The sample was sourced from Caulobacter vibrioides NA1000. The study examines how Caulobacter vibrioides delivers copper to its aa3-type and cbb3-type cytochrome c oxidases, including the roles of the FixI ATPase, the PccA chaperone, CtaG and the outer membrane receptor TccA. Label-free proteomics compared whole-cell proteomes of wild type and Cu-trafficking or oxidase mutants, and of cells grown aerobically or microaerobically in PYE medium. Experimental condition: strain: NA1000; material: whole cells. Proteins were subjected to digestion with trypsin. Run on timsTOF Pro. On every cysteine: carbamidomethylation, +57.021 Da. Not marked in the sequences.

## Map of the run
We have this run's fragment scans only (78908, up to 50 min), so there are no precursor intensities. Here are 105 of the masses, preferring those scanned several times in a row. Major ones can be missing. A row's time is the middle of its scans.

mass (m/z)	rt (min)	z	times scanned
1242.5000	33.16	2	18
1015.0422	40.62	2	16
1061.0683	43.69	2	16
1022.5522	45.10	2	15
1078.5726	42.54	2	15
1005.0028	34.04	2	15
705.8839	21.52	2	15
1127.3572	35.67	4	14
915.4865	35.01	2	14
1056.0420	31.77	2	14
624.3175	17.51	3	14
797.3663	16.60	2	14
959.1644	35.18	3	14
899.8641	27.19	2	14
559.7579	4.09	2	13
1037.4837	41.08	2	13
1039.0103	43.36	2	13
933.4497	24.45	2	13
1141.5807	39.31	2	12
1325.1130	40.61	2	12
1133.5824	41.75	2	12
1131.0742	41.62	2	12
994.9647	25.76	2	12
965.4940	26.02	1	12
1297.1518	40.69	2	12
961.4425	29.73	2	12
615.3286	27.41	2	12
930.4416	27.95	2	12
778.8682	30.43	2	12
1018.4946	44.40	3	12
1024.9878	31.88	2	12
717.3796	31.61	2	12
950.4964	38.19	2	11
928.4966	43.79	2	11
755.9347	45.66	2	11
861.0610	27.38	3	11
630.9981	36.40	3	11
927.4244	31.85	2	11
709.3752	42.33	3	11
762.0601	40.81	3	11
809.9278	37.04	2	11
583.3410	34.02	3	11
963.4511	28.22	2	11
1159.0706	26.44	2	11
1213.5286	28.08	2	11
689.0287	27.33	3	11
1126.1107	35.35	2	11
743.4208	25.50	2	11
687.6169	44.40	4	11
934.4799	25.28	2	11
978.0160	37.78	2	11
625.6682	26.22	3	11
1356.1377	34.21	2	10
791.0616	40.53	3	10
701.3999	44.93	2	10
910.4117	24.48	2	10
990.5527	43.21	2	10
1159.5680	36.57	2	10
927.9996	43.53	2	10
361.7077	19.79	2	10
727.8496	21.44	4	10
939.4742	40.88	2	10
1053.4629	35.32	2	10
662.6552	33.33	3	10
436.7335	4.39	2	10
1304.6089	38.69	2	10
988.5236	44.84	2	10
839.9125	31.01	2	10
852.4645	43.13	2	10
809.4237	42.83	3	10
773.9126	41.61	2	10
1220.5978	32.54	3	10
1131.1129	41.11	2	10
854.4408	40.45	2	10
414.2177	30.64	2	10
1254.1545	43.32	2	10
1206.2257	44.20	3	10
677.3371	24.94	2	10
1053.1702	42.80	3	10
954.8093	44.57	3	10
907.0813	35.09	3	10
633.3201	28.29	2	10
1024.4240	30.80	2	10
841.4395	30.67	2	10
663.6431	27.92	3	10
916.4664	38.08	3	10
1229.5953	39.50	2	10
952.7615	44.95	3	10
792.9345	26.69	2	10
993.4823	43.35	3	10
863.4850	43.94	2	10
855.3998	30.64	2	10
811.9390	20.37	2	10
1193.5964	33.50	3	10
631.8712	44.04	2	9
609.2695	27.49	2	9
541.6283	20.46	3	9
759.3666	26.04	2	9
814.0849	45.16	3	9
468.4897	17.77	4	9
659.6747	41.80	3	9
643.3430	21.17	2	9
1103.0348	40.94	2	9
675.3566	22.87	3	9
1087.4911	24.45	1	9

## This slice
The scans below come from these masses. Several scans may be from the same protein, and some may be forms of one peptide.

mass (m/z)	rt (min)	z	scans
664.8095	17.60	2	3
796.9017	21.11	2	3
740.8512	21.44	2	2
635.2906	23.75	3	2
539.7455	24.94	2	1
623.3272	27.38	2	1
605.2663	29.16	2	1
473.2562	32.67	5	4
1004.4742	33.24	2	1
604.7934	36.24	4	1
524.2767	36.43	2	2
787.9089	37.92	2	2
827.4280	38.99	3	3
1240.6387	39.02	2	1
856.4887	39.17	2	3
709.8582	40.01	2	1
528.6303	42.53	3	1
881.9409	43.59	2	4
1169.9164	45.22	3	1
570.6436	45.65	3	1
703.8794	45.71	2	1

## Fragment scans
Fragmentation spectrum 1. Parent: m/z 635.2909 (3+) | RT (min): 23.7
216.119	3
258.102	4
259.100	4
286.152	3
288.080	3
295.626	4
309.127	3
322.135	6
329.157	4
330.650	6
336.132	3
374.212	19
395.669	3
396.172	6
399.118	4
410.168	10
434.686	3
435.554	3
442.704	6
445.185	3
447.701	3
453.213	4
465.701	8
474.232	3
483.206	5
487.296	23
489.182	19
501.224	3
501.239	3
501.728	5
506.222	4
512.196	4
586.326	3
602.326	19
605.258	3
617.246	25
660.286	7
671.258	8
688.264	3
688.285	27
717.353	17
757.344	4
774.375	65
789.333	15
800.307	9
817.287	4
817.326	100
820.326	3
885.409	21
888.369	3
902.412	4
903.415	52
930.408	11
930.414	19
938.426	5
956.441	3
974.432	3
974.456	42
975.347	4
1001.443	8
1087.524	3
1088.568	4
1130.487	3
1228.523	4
Fragment assignments: 374.212 [y4], 487.296 [y5 +I], 602.326 [y6 +D], 717.353 [y7 +D], 774.375 [y8 +G], 903.415 [y9 +E], 974.456 [y10 +A], 1087.524 [y11 +I], 489.182 [b4], 617.246 [b5 +Q], 309.127 [b5(2+)], 688.285 [b6 +A], 817.326 [b7 +E], 930.408 [b8 +I], 465.701 [b8(2+)], 1001.443 [b9 +A], 501.224 [b9(2+)], 1130.487 [b10 +E], 286.152 [y3-NH3], 757.344 [y8-NH3], 885.409 [y9-H2O], 956.441 [y10-H2O], 671.258 [b6-NH3], 336.132 [b6-NH3(2+)], 800.307 [b7-NH3], 660.286 [a6], 789.333 [a7], 902.412 [a8], 288.080 [int. GDD], 329.157 [int. RGD]
Candidate: CRGDQAEIAEGDDIAAGR
Estimated probability: 99%

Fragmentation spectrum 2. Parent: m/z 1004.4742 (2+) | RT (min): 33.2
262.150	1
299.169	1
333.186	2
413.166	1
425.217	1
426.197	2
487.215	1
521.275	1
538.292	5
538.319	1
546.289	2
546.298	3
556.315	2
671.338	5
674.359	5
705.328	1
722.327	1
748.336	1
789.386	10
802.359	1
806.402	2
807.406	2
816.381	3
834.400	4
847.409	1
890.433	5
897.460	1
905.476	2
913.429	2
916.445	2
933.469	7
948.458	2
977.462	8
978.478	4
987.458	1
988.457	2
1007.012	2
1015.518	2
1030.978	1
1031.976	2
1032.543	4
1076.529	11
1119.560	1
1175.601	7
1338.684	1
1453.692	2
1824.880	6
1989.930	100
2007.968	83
Fragment assignments: no assignments
Candidate: none found
Seems to contain ions of: LANGSIDYVVSTNQNVASR, 2+, precursor 1004.51. Ions: 262.150 [y2], 299.169 [b3], 333.186 [y3], 546.298 [y5], 671.338 [b7], 674.359 [y6], 834.400 [b8], 933.469 [b9], 1032.543 [b10]

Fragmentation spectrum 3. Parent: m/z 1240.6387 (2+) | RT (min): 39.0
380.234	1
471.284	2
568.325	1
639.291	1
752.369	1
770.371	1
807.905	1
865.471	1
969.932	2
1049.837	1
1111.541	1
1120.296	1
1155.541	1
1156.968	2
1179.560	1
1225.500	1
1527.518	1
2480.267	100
Fragment assignments: 471.284 [y4], 752.369 [b7], 2480.267 [parent]
Candidate: SFFEAGIKPPPGVDPGAPMNPNLK
Estimated probability: 60%

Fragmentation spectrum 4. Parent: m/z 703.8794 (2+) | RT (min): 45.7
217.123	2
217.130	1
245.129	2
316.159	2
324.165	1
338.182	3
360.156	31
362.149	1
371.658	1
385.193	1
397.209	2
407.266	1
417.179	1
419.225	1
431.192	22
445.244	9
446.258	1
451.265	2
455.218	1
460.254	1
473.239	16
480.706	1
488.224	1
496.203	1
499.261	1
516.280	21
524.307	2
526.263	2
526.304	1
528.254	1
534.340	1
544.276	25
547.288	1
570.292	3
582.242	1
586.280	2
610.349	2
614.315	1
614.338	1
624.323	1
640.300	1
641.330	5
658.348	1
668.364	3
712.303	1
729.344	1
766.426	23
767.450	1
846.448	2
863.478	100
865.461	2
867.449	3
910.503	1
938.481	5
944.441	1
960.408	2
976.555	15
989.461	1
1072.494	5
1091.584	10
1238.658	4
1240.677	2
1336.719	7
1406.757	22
Fragment assignments: 338.182 [y2 +YR], 451.265 [y3 +L], 766.426 [y6 +PFA], 863.478 [y7 +P], 976.555 [y8 +L], 1091.584 [y9 +D], 1238.658 [y10 +F], 668.364 [y11(2+) +P], 431.192 [b4], 544.276 [b5 +L], 641.330 [b6 +P], 846.448 [y7-NH3], 526.263 [b5-H2O], 867.449 [b8-H2O], 938.481 [b9-H2O], 516.280 [a5], 245.129 [int. PF], 360.156 [int. PFD], 473.239 [int. PFDL], 526.304 [int. PPFAL], 570.292 [int. PFDLP]
Candidate: APFDLPPFALYR
Estimated probability: 99%

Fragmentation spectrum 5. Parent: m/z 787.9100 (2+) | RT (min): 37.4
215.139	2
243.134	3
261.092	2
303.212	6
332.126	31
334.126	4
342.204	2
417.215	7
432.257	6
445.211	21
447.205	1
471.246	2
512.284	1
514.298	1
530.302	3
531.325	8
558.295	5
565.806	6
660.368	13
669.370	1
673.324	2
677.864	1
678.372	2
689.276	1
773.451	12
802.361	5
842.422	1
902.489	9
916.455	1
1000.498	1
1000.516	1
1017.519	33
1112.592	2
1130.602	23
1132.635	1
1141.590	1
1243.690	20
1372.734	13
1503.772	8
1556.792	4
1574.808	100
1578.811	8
Fragment assignments: 303.212 [y2 +KR], 432.257 [y3 +E], 531.325 [y4 +V], 660.368 [y5 +E], 773.451 [y6 +L], 902.489 [y7 +E], 1017.519 [y8 +D], 1130.602 [y9 +I], 565.806 [y9(2+)], 1243.690 [y10 +I], 1372.734 [y11 +E], 1503.772 [y12 +M], 332.126 [b3 +AME], 445.211 [b4 +I], 558.295 [b5 +I], 673.324 [b6 +D], 802.361 [b7 +E], 514.298 [y4-NH3], 1000.498 [y8-NH3], 1112.592 [y9-H2O], 677.864 [y11-H2O(2+)], 417.215 [a4], 530.302 [a5], 1574.808 [parent], 215.139 [int. EI-CO], 243.134 [int. EI], 261.092 [int. ME], 342.204 [int. IID], 471.246 [int. EIID]
Candidate: AMEIIDELEVEKR
Estimated probability: 99%

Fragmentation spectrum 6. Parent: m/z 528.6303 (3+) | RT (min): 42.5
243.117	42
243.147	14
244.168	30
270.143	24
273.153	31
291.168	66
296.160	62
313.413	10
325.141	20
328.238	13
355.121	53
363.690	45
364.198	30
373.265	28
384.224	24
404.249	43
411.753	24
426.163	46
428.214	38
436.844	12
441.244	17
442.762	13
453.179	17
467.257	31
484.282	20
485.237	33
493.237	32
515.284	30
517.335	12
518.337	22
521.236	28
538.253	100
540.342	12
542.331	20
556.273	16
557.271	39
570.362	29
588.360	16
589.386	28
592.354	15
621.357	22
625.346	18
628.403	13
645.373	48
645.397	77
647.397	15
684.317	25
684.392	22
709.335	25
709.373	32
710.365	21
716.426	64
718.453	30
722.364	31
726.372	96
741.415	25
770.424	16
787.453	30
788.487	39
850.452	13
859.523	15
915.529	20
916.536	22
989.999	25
Fragment assignments: 291.168 [y3 +GSK], 404.249 [y4 +L], 517.335 [y5 +L], 588.360 [y6 +A], 645.397 [y7 +G], 716.426 [y8 +A], 787.453 [y9 +A], 915.529 [y11 +GA], 556.273 [b6], 726.372 [b8 +IG], 273.153 [y3-H2O], 570.362 [y6-H2O], 355.121 [b4-NH3], 426.163 [b5-NH3], 538.253 [b6-H2O], 850.452 [b10-H2O], 916.536 [y11 M+1]
Candidate: QEGGALIGAAAGALLGSK
Estimated probability: 99%

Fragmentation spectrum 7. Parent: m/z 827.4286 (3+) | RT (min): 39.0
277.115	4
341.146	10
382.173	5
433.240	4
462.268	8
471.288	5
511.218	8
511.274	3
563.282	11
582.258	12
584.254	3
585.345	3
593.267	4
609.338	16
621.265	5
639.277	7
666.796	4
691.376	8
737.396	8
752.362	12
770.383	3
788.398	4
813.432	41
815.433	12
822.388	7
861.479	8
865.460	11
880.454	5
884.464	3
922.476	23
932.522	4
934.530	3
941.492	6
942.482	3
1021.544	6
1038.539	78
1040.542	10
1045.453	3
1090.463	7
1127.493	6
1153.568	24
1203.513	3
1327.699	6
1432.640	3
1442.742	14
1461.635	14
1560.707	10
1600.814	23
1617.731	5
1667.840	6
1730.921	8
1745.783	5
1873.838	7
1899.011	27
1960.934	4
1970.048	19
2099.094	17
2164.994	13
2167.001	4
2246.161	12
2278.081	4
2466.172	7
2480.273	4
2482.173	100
Fragment assignments: 471.288 [y4], 813.432 [y7 +PMN], 884.464 [y8 +A], 941.492 [y9 +G], 1038.539 [y10 +P], 1153.568 [y11 +D], 1600.814 [y16], 1899.011 [y19 +GIK], 1970.048 [y20 +A], 2099.094 [y21 +E], 2246.161 [y22 +F], 382.173 [b3 +SFF], 511.218 [b4 +E], 582.258 [b5 +A], 639.277 [b6 +G], 752.362 [b7 +I], 880.454 [b8 +K], 1327.699 [b13], 1442.742 [b14 +D], 1667.840 [b17 +PGA], 621.265 [b6-H2O], 2480.273 [parent], 341.146 [int. DPGA], 563.282 [int. PPPGVD]
Candidate: SFFEAGIKPPPGVDPGAPMNPNLK
Estimated probability: 99%
Another precursor seems to contribute: FGIGM(ox)NTDHTLEEVGQQFSVTR, 3+, precursor 828.06. Ions: 462.268 [y4], 609.338 [y5], 737.396 [y6], 922.476 [y8], 1021.544 [y9], 1090.463 [b10], 1461.635 [b13], 1560.707 [b14], 1745.783 [b16], 1873.838 [b17], 1960.934 [y17], 2164.994 [y19], 2278.081 [y20]

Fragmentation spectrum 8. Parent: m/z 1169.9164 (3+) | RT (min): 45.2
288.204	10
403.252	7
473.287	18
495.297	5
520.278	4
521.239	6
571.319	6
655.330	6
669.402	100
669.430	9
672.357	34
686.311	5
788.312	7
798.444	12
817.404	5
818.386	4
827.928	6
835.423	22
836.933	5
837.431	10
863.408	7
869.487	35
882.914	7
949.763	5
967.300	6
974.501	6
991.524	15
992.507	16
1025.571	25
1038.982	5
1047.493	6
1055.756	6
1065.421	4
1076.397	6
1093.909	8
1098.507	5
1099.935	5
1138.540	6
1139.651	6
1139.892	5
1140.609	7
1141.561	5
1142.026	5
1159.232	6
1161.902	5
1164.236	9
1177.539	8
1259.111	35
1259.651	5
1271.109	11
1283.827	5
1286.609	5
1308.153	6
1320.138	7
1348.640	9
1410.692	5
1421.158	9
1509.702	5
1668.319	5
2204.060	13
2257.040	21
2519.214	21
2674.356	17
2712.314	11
Fragment assignments: 288.204 [y2 +IR], 473.287 [y4 +AN], 669.402 [y6 +PV], 798.444 [y7 +E], 869.487 [y8 +A], 1025.571 [y10 +GV], 836.933 [y15(2+)], 1259.111 [y23(2+)], 672.357 [b6], 835.423 [b7 +Y], 991.524 [b9 +GV], 827.928 [y15-H2O(2+)], 992.507 [y18-NH3(2+)], 655.330 [b6-NH3], 817.404 [b7-H2O], 818.386 [b7-NH3], 974.501 [b9-NH3], 1164.236 [parent-NH3(3+)]
Candidate: TTLNELYGVSLNSDQEAQEYLNGVAEPVANIR
Estimated probability: 90%

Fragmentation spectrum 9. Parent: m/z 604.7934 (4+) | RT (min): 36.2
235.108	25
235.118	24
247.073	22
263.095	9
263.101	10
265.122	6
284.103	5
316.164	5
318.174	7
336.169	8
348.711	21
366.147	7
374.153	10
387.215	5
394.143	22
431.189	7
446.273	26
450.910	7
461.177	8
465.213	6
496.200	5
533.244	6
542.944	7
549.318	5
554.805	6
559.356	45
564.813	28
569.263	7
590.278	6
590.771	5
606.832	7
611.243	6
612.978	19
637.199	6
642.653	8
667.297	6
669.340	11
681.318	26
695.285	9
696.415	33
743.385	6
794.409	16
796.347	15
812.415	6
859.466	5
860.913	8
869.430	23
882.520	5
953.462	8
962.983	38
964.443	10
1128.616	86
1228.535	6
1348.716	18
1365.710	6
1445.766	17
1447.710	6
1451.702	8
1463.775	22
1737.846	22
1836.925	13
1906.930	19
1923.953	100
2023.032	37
Fragment assignments: 446.273 [y4], 559.356 [y5 +L], 696.415 [y6 +H], 348.711 [y6(2+)], 1128.616 [y10], 564.813 [y10(2+)], 1463.775 [y13 +PHT], 812.415 [y14(2+) +C], 1737.846 [y15 +N], 869.430 [y15(2+)], 1836.925 [y16 +V], 612.978 [y16(3+)], 1923.953 [y17 +S], 2023.032 [y18 +V], 247.073 [b2 +MD], 394.143 [b3 +F], 316.164 [y3-NH3], 1348.716 [y12-H2O], 1445.766 [y13-H2O], 860.913 [y15-NH3(2+)], 1906.930 [y17-NH3], 366.147 [a3], 235.108 [int. DF-CO], 235.118 [int. PH], 263.101 [int. DF], 336.169 [int. PHT], 496.200 [int. CPHT]
Candidate: MDFVSVNCPHTPATYHLLSAR
Estimated probability: 99%

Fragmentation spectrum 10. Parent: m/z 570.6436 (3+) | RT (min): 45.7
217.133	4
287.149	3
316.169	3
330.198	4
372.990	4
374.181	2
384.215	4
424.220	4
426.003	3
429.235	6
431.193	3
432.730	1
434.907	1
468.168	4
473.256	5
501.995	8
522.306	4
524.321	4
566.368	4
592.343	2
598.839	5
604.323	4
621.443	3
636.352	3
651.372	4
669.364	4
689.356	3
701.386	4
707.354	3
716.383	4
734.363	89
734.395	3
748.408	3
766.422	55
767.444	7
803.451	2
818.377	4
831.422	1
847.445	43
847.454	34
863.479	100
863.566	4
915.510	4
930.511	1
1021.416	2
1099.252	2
Compared with scan 4, the neutral mass is about 303.16 Da heavier. Shared peaks include scan 4's y6 and y7. Moved by the same mass: scan 4's b4 to 734.363 (b6 here), b5 to 847.445 (b7 here).
Fragment assignments: 522.306 [y4], 669.364 [y5 +F], 766.422 [y6 +P], 863.479 [y7 +P], 734.363 [b6], 847.445 [b7 +L], 424.220 [b7(2+)], 287.149 [b2-NH3], 431.193 [int. APFD]
Candidate: FRAPFDLPPFALYR
Estimated probability: 90%

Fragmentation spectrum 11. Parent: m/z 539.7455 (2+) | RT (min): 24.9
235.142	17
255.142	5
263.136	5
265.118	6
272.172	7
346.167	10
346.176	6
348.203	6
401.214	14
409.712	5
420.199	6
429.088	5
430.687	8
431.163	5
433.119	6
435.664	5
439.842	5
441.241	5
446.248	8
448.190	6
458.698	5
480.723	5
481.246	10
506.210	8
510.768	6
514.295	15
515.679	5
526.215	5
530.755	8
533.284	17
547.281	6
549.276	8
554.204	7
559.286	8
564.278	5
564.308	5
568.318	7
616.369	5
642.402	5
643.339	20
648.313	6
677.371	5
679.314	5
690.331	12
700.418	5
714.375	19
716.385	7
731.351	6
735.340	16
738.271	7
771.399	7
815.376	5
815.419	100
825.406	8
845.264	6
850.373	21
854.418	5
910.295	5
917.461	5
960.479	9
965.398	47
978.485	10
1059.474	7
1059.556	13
Fragment assignments: 420.199 [y3 +NMR], 533.284 [y4 +L], 648.313 [y5 +D], 735.340 [y6 +S], 850.373 [y7 +D], 965.398 [y8 +D]
Candidate: IDDSDLNMR
Estimated probability: 99%
Another precursor seems to contribute: VYTAEIEPR, 2+, precursor 539.28. Ions: 263.136 [b2], 272.172 [y2], 401.214 [y3], 514.295 [y4], 643.339 [y5], 714.375 [y6], 815.419 [y7], 978.485 [y8]

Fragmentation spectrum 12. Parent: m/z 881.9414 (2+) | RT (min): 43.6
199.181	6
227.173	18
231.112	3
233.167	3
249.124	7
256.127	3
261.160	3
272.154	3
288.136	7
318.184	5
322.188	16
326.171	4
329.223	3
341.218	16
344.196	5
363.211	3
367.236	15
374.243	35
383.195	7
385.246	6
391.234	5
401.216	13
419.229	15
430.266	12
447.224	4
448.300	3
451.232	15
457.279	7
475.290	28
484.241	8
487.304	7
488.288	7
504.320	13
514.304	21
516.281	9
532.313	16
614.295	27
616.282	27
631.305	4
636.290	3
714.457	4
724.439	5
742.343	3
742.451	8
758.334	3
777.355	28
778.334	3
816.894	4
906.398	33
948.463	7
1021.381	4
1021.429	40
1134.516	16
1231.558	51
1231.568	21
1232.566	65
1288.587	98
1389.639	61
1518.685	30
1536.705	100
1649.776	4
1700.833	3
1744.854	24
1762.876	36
Fragment assignments: 322.188 [y2 +FR], 451.232 [y3 +E], 614.295 [y4 +Y], 777.355 [y5 +Y], 906.398 [y6 +E], 1021.429 [y7 +D], 1134.516 [y8 +I], 1231.558 [y9 +P], 616.282 [y9(2+)], 1288.587 [y10 +G], 1389.639 [y11 +T], 1536.705 [y12 +F], 1649.776 [y13 +I], 227.173 [b2 +II], 374.243 [b3 +F], 475.290 [b4 +T], 532.313 [b5 +G], 742.451 [b7 +PI], 636.290 [y10-NH3(2+)], 1518.685 [y12-H2O], 816.894 [y13-NH3(2+)], 457.279 [b4-H2O], 514.304 [b5-H2O], 724.439 [b7-H2O], 199.181 [a2], 504.320 [a5], 714.457 [a7], 1762.876 [parent], 231.112 [int. FT-H2O], 233.167 [int. IF-CO], 249.124 [int. FT], 256.127 [int. TGP], 261.160 [int. IF], 326.171 [int. PID], 383.195 [int. GPID], 419.229 [int. IFTG], 1232.566 [y9 M+1]
Candidate: IIFTGPIDEYYEFR
Estimated probability: 99%

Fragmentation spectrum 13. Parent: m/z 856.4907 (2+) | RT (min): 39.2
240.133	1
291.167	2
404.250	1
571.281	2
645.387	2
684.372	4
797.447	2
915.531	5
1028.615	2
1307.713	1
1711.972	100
Compared with scan 6, the neutral mass is about 128.10 Da heavier. Recurring here: scan 6's y3, y4, y7 and y11. Shifted by that mass: scan 6's b6 to 684.372 (b7 here).
Fragment assignments: 291.167 [y3 +GSK], 404.250 [y4 +L], 645.387 [y7 +GAL], 915.531 [y11], 1028.615 [y12 +I], 571.281 [b6], 684.372 [b7 +L], 797.447 [b8 +I], 240.133 [b2-NH3], 1711.972 [parent]
Candidate: KQEGGALIGAAAGALLGSK
Estimated probability: 90%

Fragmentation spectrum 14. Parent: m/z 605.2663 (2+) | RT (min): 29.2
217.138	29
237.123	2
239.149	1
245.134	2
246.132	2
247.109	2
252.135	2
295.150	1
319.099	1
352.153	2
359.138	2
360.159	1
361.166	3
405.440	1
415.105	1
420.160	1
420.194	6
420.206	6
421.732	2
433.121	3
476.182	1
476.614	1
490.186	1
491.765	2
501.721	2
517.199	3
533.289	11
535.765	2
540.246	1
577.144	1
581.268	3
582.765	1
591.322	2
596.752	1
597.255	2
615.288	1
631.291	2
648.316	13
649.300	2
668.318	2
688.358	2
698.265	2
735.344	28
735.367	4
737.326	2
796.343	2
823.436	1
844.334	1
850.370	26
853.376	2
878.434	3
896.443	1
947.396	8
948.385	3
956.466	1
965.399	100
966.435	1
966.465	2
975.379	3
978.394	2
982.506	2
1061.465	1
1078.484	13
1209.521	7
Relative to scan 11, the neutral mass is about 131.04 Da heavier. Shared peaks include that scan's y3, y4, y5, y6, y7 and y8.
Fragment assignments: 420.206 [y3 +NMR], 533.289 [y4 +L], 648.316 [y5 +D], 735.344 [y6 +S], 850.370 [y7 +D], 965.399 [y8 +D], 1078.484 [y9 +I], 245.134 [b2 +MI], 360.159 [b3 +D], 631.291 [y5-NH3], 947.396 [y8-H2O], 948.385 [y8-NH3], 1061.465 [y9-NH3], 217.138 [a2], 596.752 [parent-NH3(2+)], 1209.521 [parent], 433.121 [int. DDSD], 597.255 [parent-NH3(2+) M+1]
Candidate: MIDDSDLNMR
Estimated probability: 99%

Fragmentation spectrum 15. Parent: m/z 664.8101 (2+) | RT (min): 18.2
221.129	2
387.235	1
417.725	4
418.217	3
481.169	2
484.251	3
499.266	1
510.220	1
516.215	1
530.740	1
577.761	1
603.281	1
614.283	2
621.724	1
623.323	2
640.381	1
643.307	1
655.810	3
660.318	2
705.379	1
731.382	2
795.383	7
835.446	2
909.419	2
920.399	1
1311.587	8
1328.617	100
Fragment assignments: 484.251 [y4], 417.725 [y7(2+) +GHR], 614.283 [y10(2+) +FMD], 577.761 [b10(2+)], 623.323 [y5-NH3], 221.129 [a2], 655.810 [parent-H2O(2+)], 1328.617 [parent]
Candidate: TFMDGHRPPDR
Estimated probability: 90%

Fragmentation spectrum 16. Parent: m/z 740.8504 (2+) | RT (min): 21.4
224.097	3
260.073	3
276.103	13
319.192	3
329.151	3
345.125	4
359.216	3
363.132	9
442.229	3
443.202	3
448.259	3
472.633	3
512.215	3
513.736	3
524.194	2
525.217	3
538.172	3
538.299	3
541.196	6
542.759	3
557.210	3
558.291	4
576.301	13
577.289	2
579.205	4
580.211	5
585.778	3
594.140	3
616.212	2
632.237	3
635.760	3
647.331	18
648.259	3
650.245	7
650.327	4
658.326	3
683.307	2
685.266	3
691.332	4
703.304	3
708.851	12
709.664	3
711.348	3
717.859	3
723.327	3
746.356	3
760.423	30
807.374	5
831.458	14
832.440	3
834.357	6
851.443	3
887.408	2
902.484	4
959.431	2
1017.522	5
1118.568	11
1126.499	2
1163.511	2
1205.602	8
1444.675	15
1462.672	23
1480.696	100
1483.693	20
Fragment assignments: 319.192 [y3 +ATK], 576.301 [y5 +EQ], 647.331 [y6 +A], 760.423 [y7 +L], 831.458 [y8 +A], 902.484 [y9 +A], 1017.522 [y10 +D], 1118.568 [y11 +T], 1205.602 [y12 +S], 276.103 [b2 +M(ox)Q], 363.132 [b3 +S], 579.205 [b5 +TD], 650.245 [b6 +A], 834.357 [b8 +AL], 558.291 [y5-H2O], 658.326 [y13-H2O(2+)], 345.125 [b3-H2O], 632.237 [b6-H2O], 887.408 [b9-H2O], 708.851 [parent-CH4SO(2+)], 1480.696 [parent], 442.229 [int. LAEQ]
Candidate: M(ox)QSTDAALAEQATK
Estimated probability: 99%

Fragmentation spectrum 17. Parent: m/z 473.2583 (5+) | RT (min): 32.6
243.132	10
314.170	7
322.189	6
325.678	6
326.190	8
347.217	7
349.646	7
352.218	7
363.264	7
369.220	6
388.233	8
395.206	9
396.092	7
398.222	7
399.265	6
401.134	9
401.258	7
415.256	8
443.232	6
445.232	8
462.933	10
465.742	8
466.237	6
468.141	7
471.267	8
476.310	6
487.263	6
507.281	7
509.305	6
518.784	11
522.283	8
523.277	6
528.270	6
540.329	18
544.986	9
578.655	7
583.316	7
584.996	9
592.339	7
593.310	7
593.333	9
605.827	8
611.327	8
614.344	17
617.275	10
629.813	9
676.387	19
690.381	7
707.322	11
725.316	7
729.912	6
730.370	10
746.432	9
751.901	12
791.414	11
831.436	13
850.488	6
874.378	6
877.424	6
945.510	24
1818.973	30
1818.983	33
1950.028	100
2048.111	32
Fragment assignments: 369.220 [y3 +PPR], 347.217 [y6(2+) +APR], 945.510 [y8 +HD], 507.281 [y13(3+)], 544.986 [y14(3+) +L], 583.316 [y15(3+) +D], 1818.983 [y16 +A], 1950.028 [y17 +M], 243.132 [b2 +IE], 314.170 [b3 +A], 676.387 [y6-NH3], 791.414 [y7-NH3], 751.901 [y13-NH3(2+)], 322.189 [int. LAH]
Candidate: IEAVMADLHRPLAHDAPRPPR
Estimated probability: 99%

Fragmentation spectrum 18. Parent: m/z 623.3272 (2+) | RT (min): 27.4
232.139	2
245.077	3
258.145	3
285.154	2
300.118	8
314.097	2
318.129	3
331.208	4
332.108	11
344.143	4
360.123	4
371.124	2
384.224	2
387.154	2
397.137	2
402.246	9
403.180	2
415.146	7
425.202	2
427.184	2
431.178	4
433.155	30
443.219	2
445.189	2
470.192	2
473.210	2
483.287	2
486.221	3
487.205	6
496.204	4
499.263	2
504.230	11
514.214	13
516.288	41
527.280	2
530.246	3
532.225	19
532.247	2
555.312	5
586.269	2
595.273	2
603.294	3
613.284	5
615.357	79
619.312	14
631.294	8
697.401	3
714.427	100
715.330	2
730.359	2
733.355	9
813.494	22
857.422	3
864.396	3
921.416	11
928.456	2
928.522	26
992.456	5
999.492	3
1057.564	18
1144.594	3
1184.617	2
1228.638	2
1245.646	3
Fragment assignments: 232.139 [y2 +GR], 331.208 [y3 +V], 402.246 [y4 +A], 516.288 [y5 +N], 615.357 [y6 +V], 714.427 [y7 +V], 813.494 [y8 +V], 928.522 [y9 +D], 1057.564 [y10 +E], 1144.594 [y11 +S], 318.129 [b3 +TSE], 433.155 [b4 +D], 532.225 [b5 +V], 631.294 [b6 +V], 730.359 [b7 +V], 499.263 [y5-NH3], 697.401 [y7-NH3], 300.118 [b3-H2O], 415.146 [b4-H2O], 514.214 [b5-H2O], 613.284 [b6-H2O], 504.230 [a5], 603.294 [a6], 1245.646 [parent], 245.077 [int. ED], 285.154 [int. VNA], 314.097 [int. SED-H2O], 332.108 [int. SED], 344.143 [int. EDV], 384.224 [int. VVNA], 431.178 [int. SEDV]
Candidate: TSEDVVVNAVGR
Estimated probability: 99%

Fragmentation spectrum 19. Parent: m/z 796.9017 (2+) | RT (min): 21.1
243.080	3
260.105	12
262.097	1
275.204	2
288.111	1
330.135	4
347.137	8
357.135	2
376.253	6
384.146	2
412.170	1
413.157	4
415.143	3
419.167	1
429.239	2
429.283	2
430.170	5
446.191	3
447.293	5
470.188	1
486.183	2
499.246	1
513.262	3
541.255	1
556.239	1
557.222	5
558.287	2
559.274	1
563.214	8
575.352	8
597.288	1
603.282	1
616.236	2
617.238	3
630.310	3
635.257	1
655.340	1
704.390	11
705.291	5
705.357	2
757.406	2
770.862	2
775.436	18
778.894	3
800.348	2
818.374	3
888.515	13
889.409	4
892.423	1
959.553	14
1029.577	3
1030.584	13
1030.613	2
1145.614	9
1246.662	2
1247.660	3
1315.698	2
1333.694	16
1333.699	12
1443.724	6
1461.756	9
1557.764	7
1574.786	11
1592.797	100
Fragment assignments: 275.204 [y2 +KK], 376.253 [y3 +T], 447.293 [y4 +A], 575.352 [y5 +Q], 704.390 [y6 +E], 775.436 [y7 +A], 888.515 [y8 +L], 959.553 [y9 +A], 1030.584 [y10 +A], 1145.614 [y11 +D], 1246.662 [y12 +T], 1333.694 [y13 +S], 1461.756 [y14 +Q], 260.105 [b2 +MQ], 347.137 [b3 +S], 563.214 [b5 +TD], 705.291 [b7 +AA], 818.374 [b8 +L], 889.409 [b9 +A], 429.283 [y4-H2O], 1315.698 [y13-H2O], 1443.724 [y14-H2O], 243.080 [b2-NH3], 430.170 [b4-H2O], 616.236 [b6-H2O], 800.348 [b8-H2O], 1592.797 [parent], 1247.660 [y12 M+1]
Candidate: MQSTDAALAEQATKK
Estimated probability: 99%

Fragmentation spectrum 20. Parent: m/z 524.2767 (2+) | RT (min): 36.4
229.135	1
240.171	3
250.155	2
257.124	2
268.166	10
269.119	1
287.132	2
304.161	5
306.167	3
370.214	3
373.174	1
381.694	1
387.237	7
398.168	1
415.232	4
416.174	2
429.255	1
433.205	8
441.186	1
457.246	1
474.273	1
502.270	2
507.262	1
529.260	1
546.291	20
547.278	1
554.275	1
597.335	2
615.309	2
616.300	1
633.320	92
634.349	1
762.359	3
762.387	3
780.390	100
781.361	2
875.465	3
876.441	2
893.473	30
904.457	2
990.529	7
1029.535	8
Fragment assignments: 304.161 [y2 +ER], 433.205 [y3 +E], 546.291 [y4 +L], 633.320 [y5 +S], 780.390 [y6 +F], 893.473 [y7 +L], 990.529 [y8 +P], 268.166 [b3 +GPL], 415.232 [b4 +F], 502.270 [b5 +S], 287.132 [y2-NH3], 416.174 [y3-NH3], 529.260 [y4-NH3], 615.309 [y5-H2O], 616.300 [y5-NH3], 762.387 [y6-H2O], 381.694 [y6-H2O(2+)], 875.465 [y7-H2O], 876.441 [y7-NH3], 250.155 [b3-H2O], 597.335 [b6-H2O], 240.171 [a3], 387.237 [a4], 474.273 [a5]
Candidate: GPLFSLEER
Estimated probability: 99%

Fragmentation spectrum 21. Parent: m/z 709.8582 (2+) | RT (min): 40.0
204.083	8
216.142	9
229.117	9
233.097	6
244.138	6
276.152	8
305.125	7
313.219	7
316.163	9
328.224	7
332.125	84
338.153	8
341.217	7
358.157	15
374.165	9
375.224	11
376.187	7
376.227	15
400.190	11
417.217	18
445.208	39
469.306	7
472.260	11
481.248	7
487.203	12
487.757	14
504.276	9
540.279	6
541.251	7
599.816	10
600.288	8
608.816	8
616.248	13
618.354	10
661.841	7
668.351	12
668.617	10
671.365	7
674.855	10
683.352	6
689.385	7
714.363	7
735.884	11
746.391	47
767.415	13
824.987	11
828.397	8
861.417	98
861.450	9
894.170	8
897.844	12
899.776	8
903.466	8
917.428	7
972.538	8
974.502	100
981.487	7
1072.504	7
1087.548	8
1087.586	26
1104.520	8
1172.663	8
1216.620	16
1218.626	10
Compared with scan 5, the neutral mass is about 156.10 Da lighter. Shared peaks include scan 5's b3 and b4. Shifted by that mass: that scan's y3 to 276.152 (y2 here), y4 to 375.224 (y3 here), y5 to 504.276 (y4 here), y7 to 746.391 (y6 here), y8 to 861.417 (y7 here).
Fragment assignments: 276.152 [y2 +EK], 375.224 [y3 +V], 504.276 [y4 +E], 746.391 [y6 +EL], 861.417 [y7 +D], 974.502 [y8 +I], 487.757 [y8(2+)], 1087.586 [y9 +I], 1216.620 [y10 +E], 608.816 [y10(2+)], 332.125 [b3 +AME], 445.208 [b4 +I], 599.816 [y10-H2O(2+)], 540.279 [b5-H2O], 417.217 [a4], 229.117 [int. ID], 358.157 [int. IDE], 487.203 [int. DELE]
Candidate: AMEIIDELEVEK
Estimated probability: 99%

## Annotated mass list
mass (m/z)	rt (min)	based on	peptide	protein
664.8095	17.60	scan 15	TFMDGHRPPDR	Gluconate 2-dehydrogenase/glyoxylate reductase/hydroxypyruvate reductase (A0A0H3CE75)
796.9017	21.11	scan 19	MQSTDAALAEQATKK	17 kDa surface antigen (A0A0H3C5P3)
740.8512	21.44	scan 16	M(ox)QSTDAALAEQATK	17 kDa surface antigen (A0A0H3C5P3)
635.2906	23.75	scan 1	CRGDQAEIAEGDDIAAGR	trpE
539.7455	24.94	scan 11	IDDSDLNMR	Uncharacterized protein (A0A0H3C9M9)
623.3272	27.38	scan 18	TSEDVVVNAVGR	UDP-galactopyranose mutase (A0A0H3C4Q9)
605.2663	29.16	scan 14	MIDDSDLNMR	Uncharacterized protein (A0A0H3C9M9)
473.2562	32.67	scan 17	IEAVMADLHRPLAHDAPRPPR	trpE
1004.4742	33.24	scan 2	no label	-
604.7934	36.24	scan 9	MDFVSVNCPHTPATYHLLSAR	Gluconate 2-dehydrogenase/glyoxylate reductase/hydroxypyruvate reductase (A0A0H3CE75)
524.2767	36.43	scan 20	GPLFSLEER	coaD
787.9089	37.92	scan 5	AMEIIDELEVEKR	trpE
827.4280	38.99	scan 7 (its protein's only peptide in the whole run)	SFFEAGIKPPPGVDPGAPMNPNLK	DUF1467 domain-containing protein (A0A0H3CAW3) (rests on one peptide)
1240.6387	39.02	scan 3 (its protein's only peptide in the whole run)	SFFEAGIKPPPGVDPGAPMNPNLK (uncertain)	DUF1467 domain-containing protein (A0A0H3CAW3), if the peptide is right (rests on one peptide)
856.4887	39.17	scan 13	KQEGGALIGAAAGALLGSK	17 kDa surface antigen (A0A0H3C5P3)
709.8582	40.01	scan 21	AMEIIDELEVEK	trpE
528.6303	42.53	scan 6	QEGGALIGAAAGALLGSK	17 kDa surface antigen (A0A0H3C5P3)
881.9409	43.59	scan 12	IIFTGPIDEYYEFR	UDP-galactopyranose mutase (A0A0H3C4Q9)
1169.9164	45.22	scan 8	TTLNELYGVSLNSDQEAQEYLNGVAEPVANIR	UDP-galactopyranose mutase (A0A0H3C4Q9)
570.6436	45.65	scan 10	FRAPFDLPPFALYR	trpE
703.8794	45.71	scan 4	APFDLPPFALYR	trpE

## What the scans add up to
- Scans 1, 4, 5, 10, 17 and 21: 6 peptides of Anthranilate synthase component 1 (trpE, A0A0H3C9J6). These scans cover residues 75-92, 197-217, 256-269 and 429-441 of its 513 residues.
- Scans 6, 13, 16 and 19: 4 peptides of 17 kDa surface antigen (CCNA_00359, A0A0H3C5P3). These scans cover residues 48-66 and 94-108 of its 265 residues.
- Scans 8, 12 and 18: 3 peptides of UDP-galactopyranose mutase (CCNA_00465, A0A0H3C4Q9). These scans cover residues 105-148 and 234-247 of its 370 residues.
- Scans 9 and 15: 2 peptides of Gluconate 2-dehydrogenase/glyoxylate reductase/hydroxypyruvate reductase (CCNA_03838, A0A0H3CE75). These scans cover residues 207-227 and 312-322 of its 328 residues.
- Scans 11 and 14: 2 peptides of Uncharacterized protein (CCNA_02025, A0A0H3C9M9). These scans cover residues 1-10 of its 88 residues.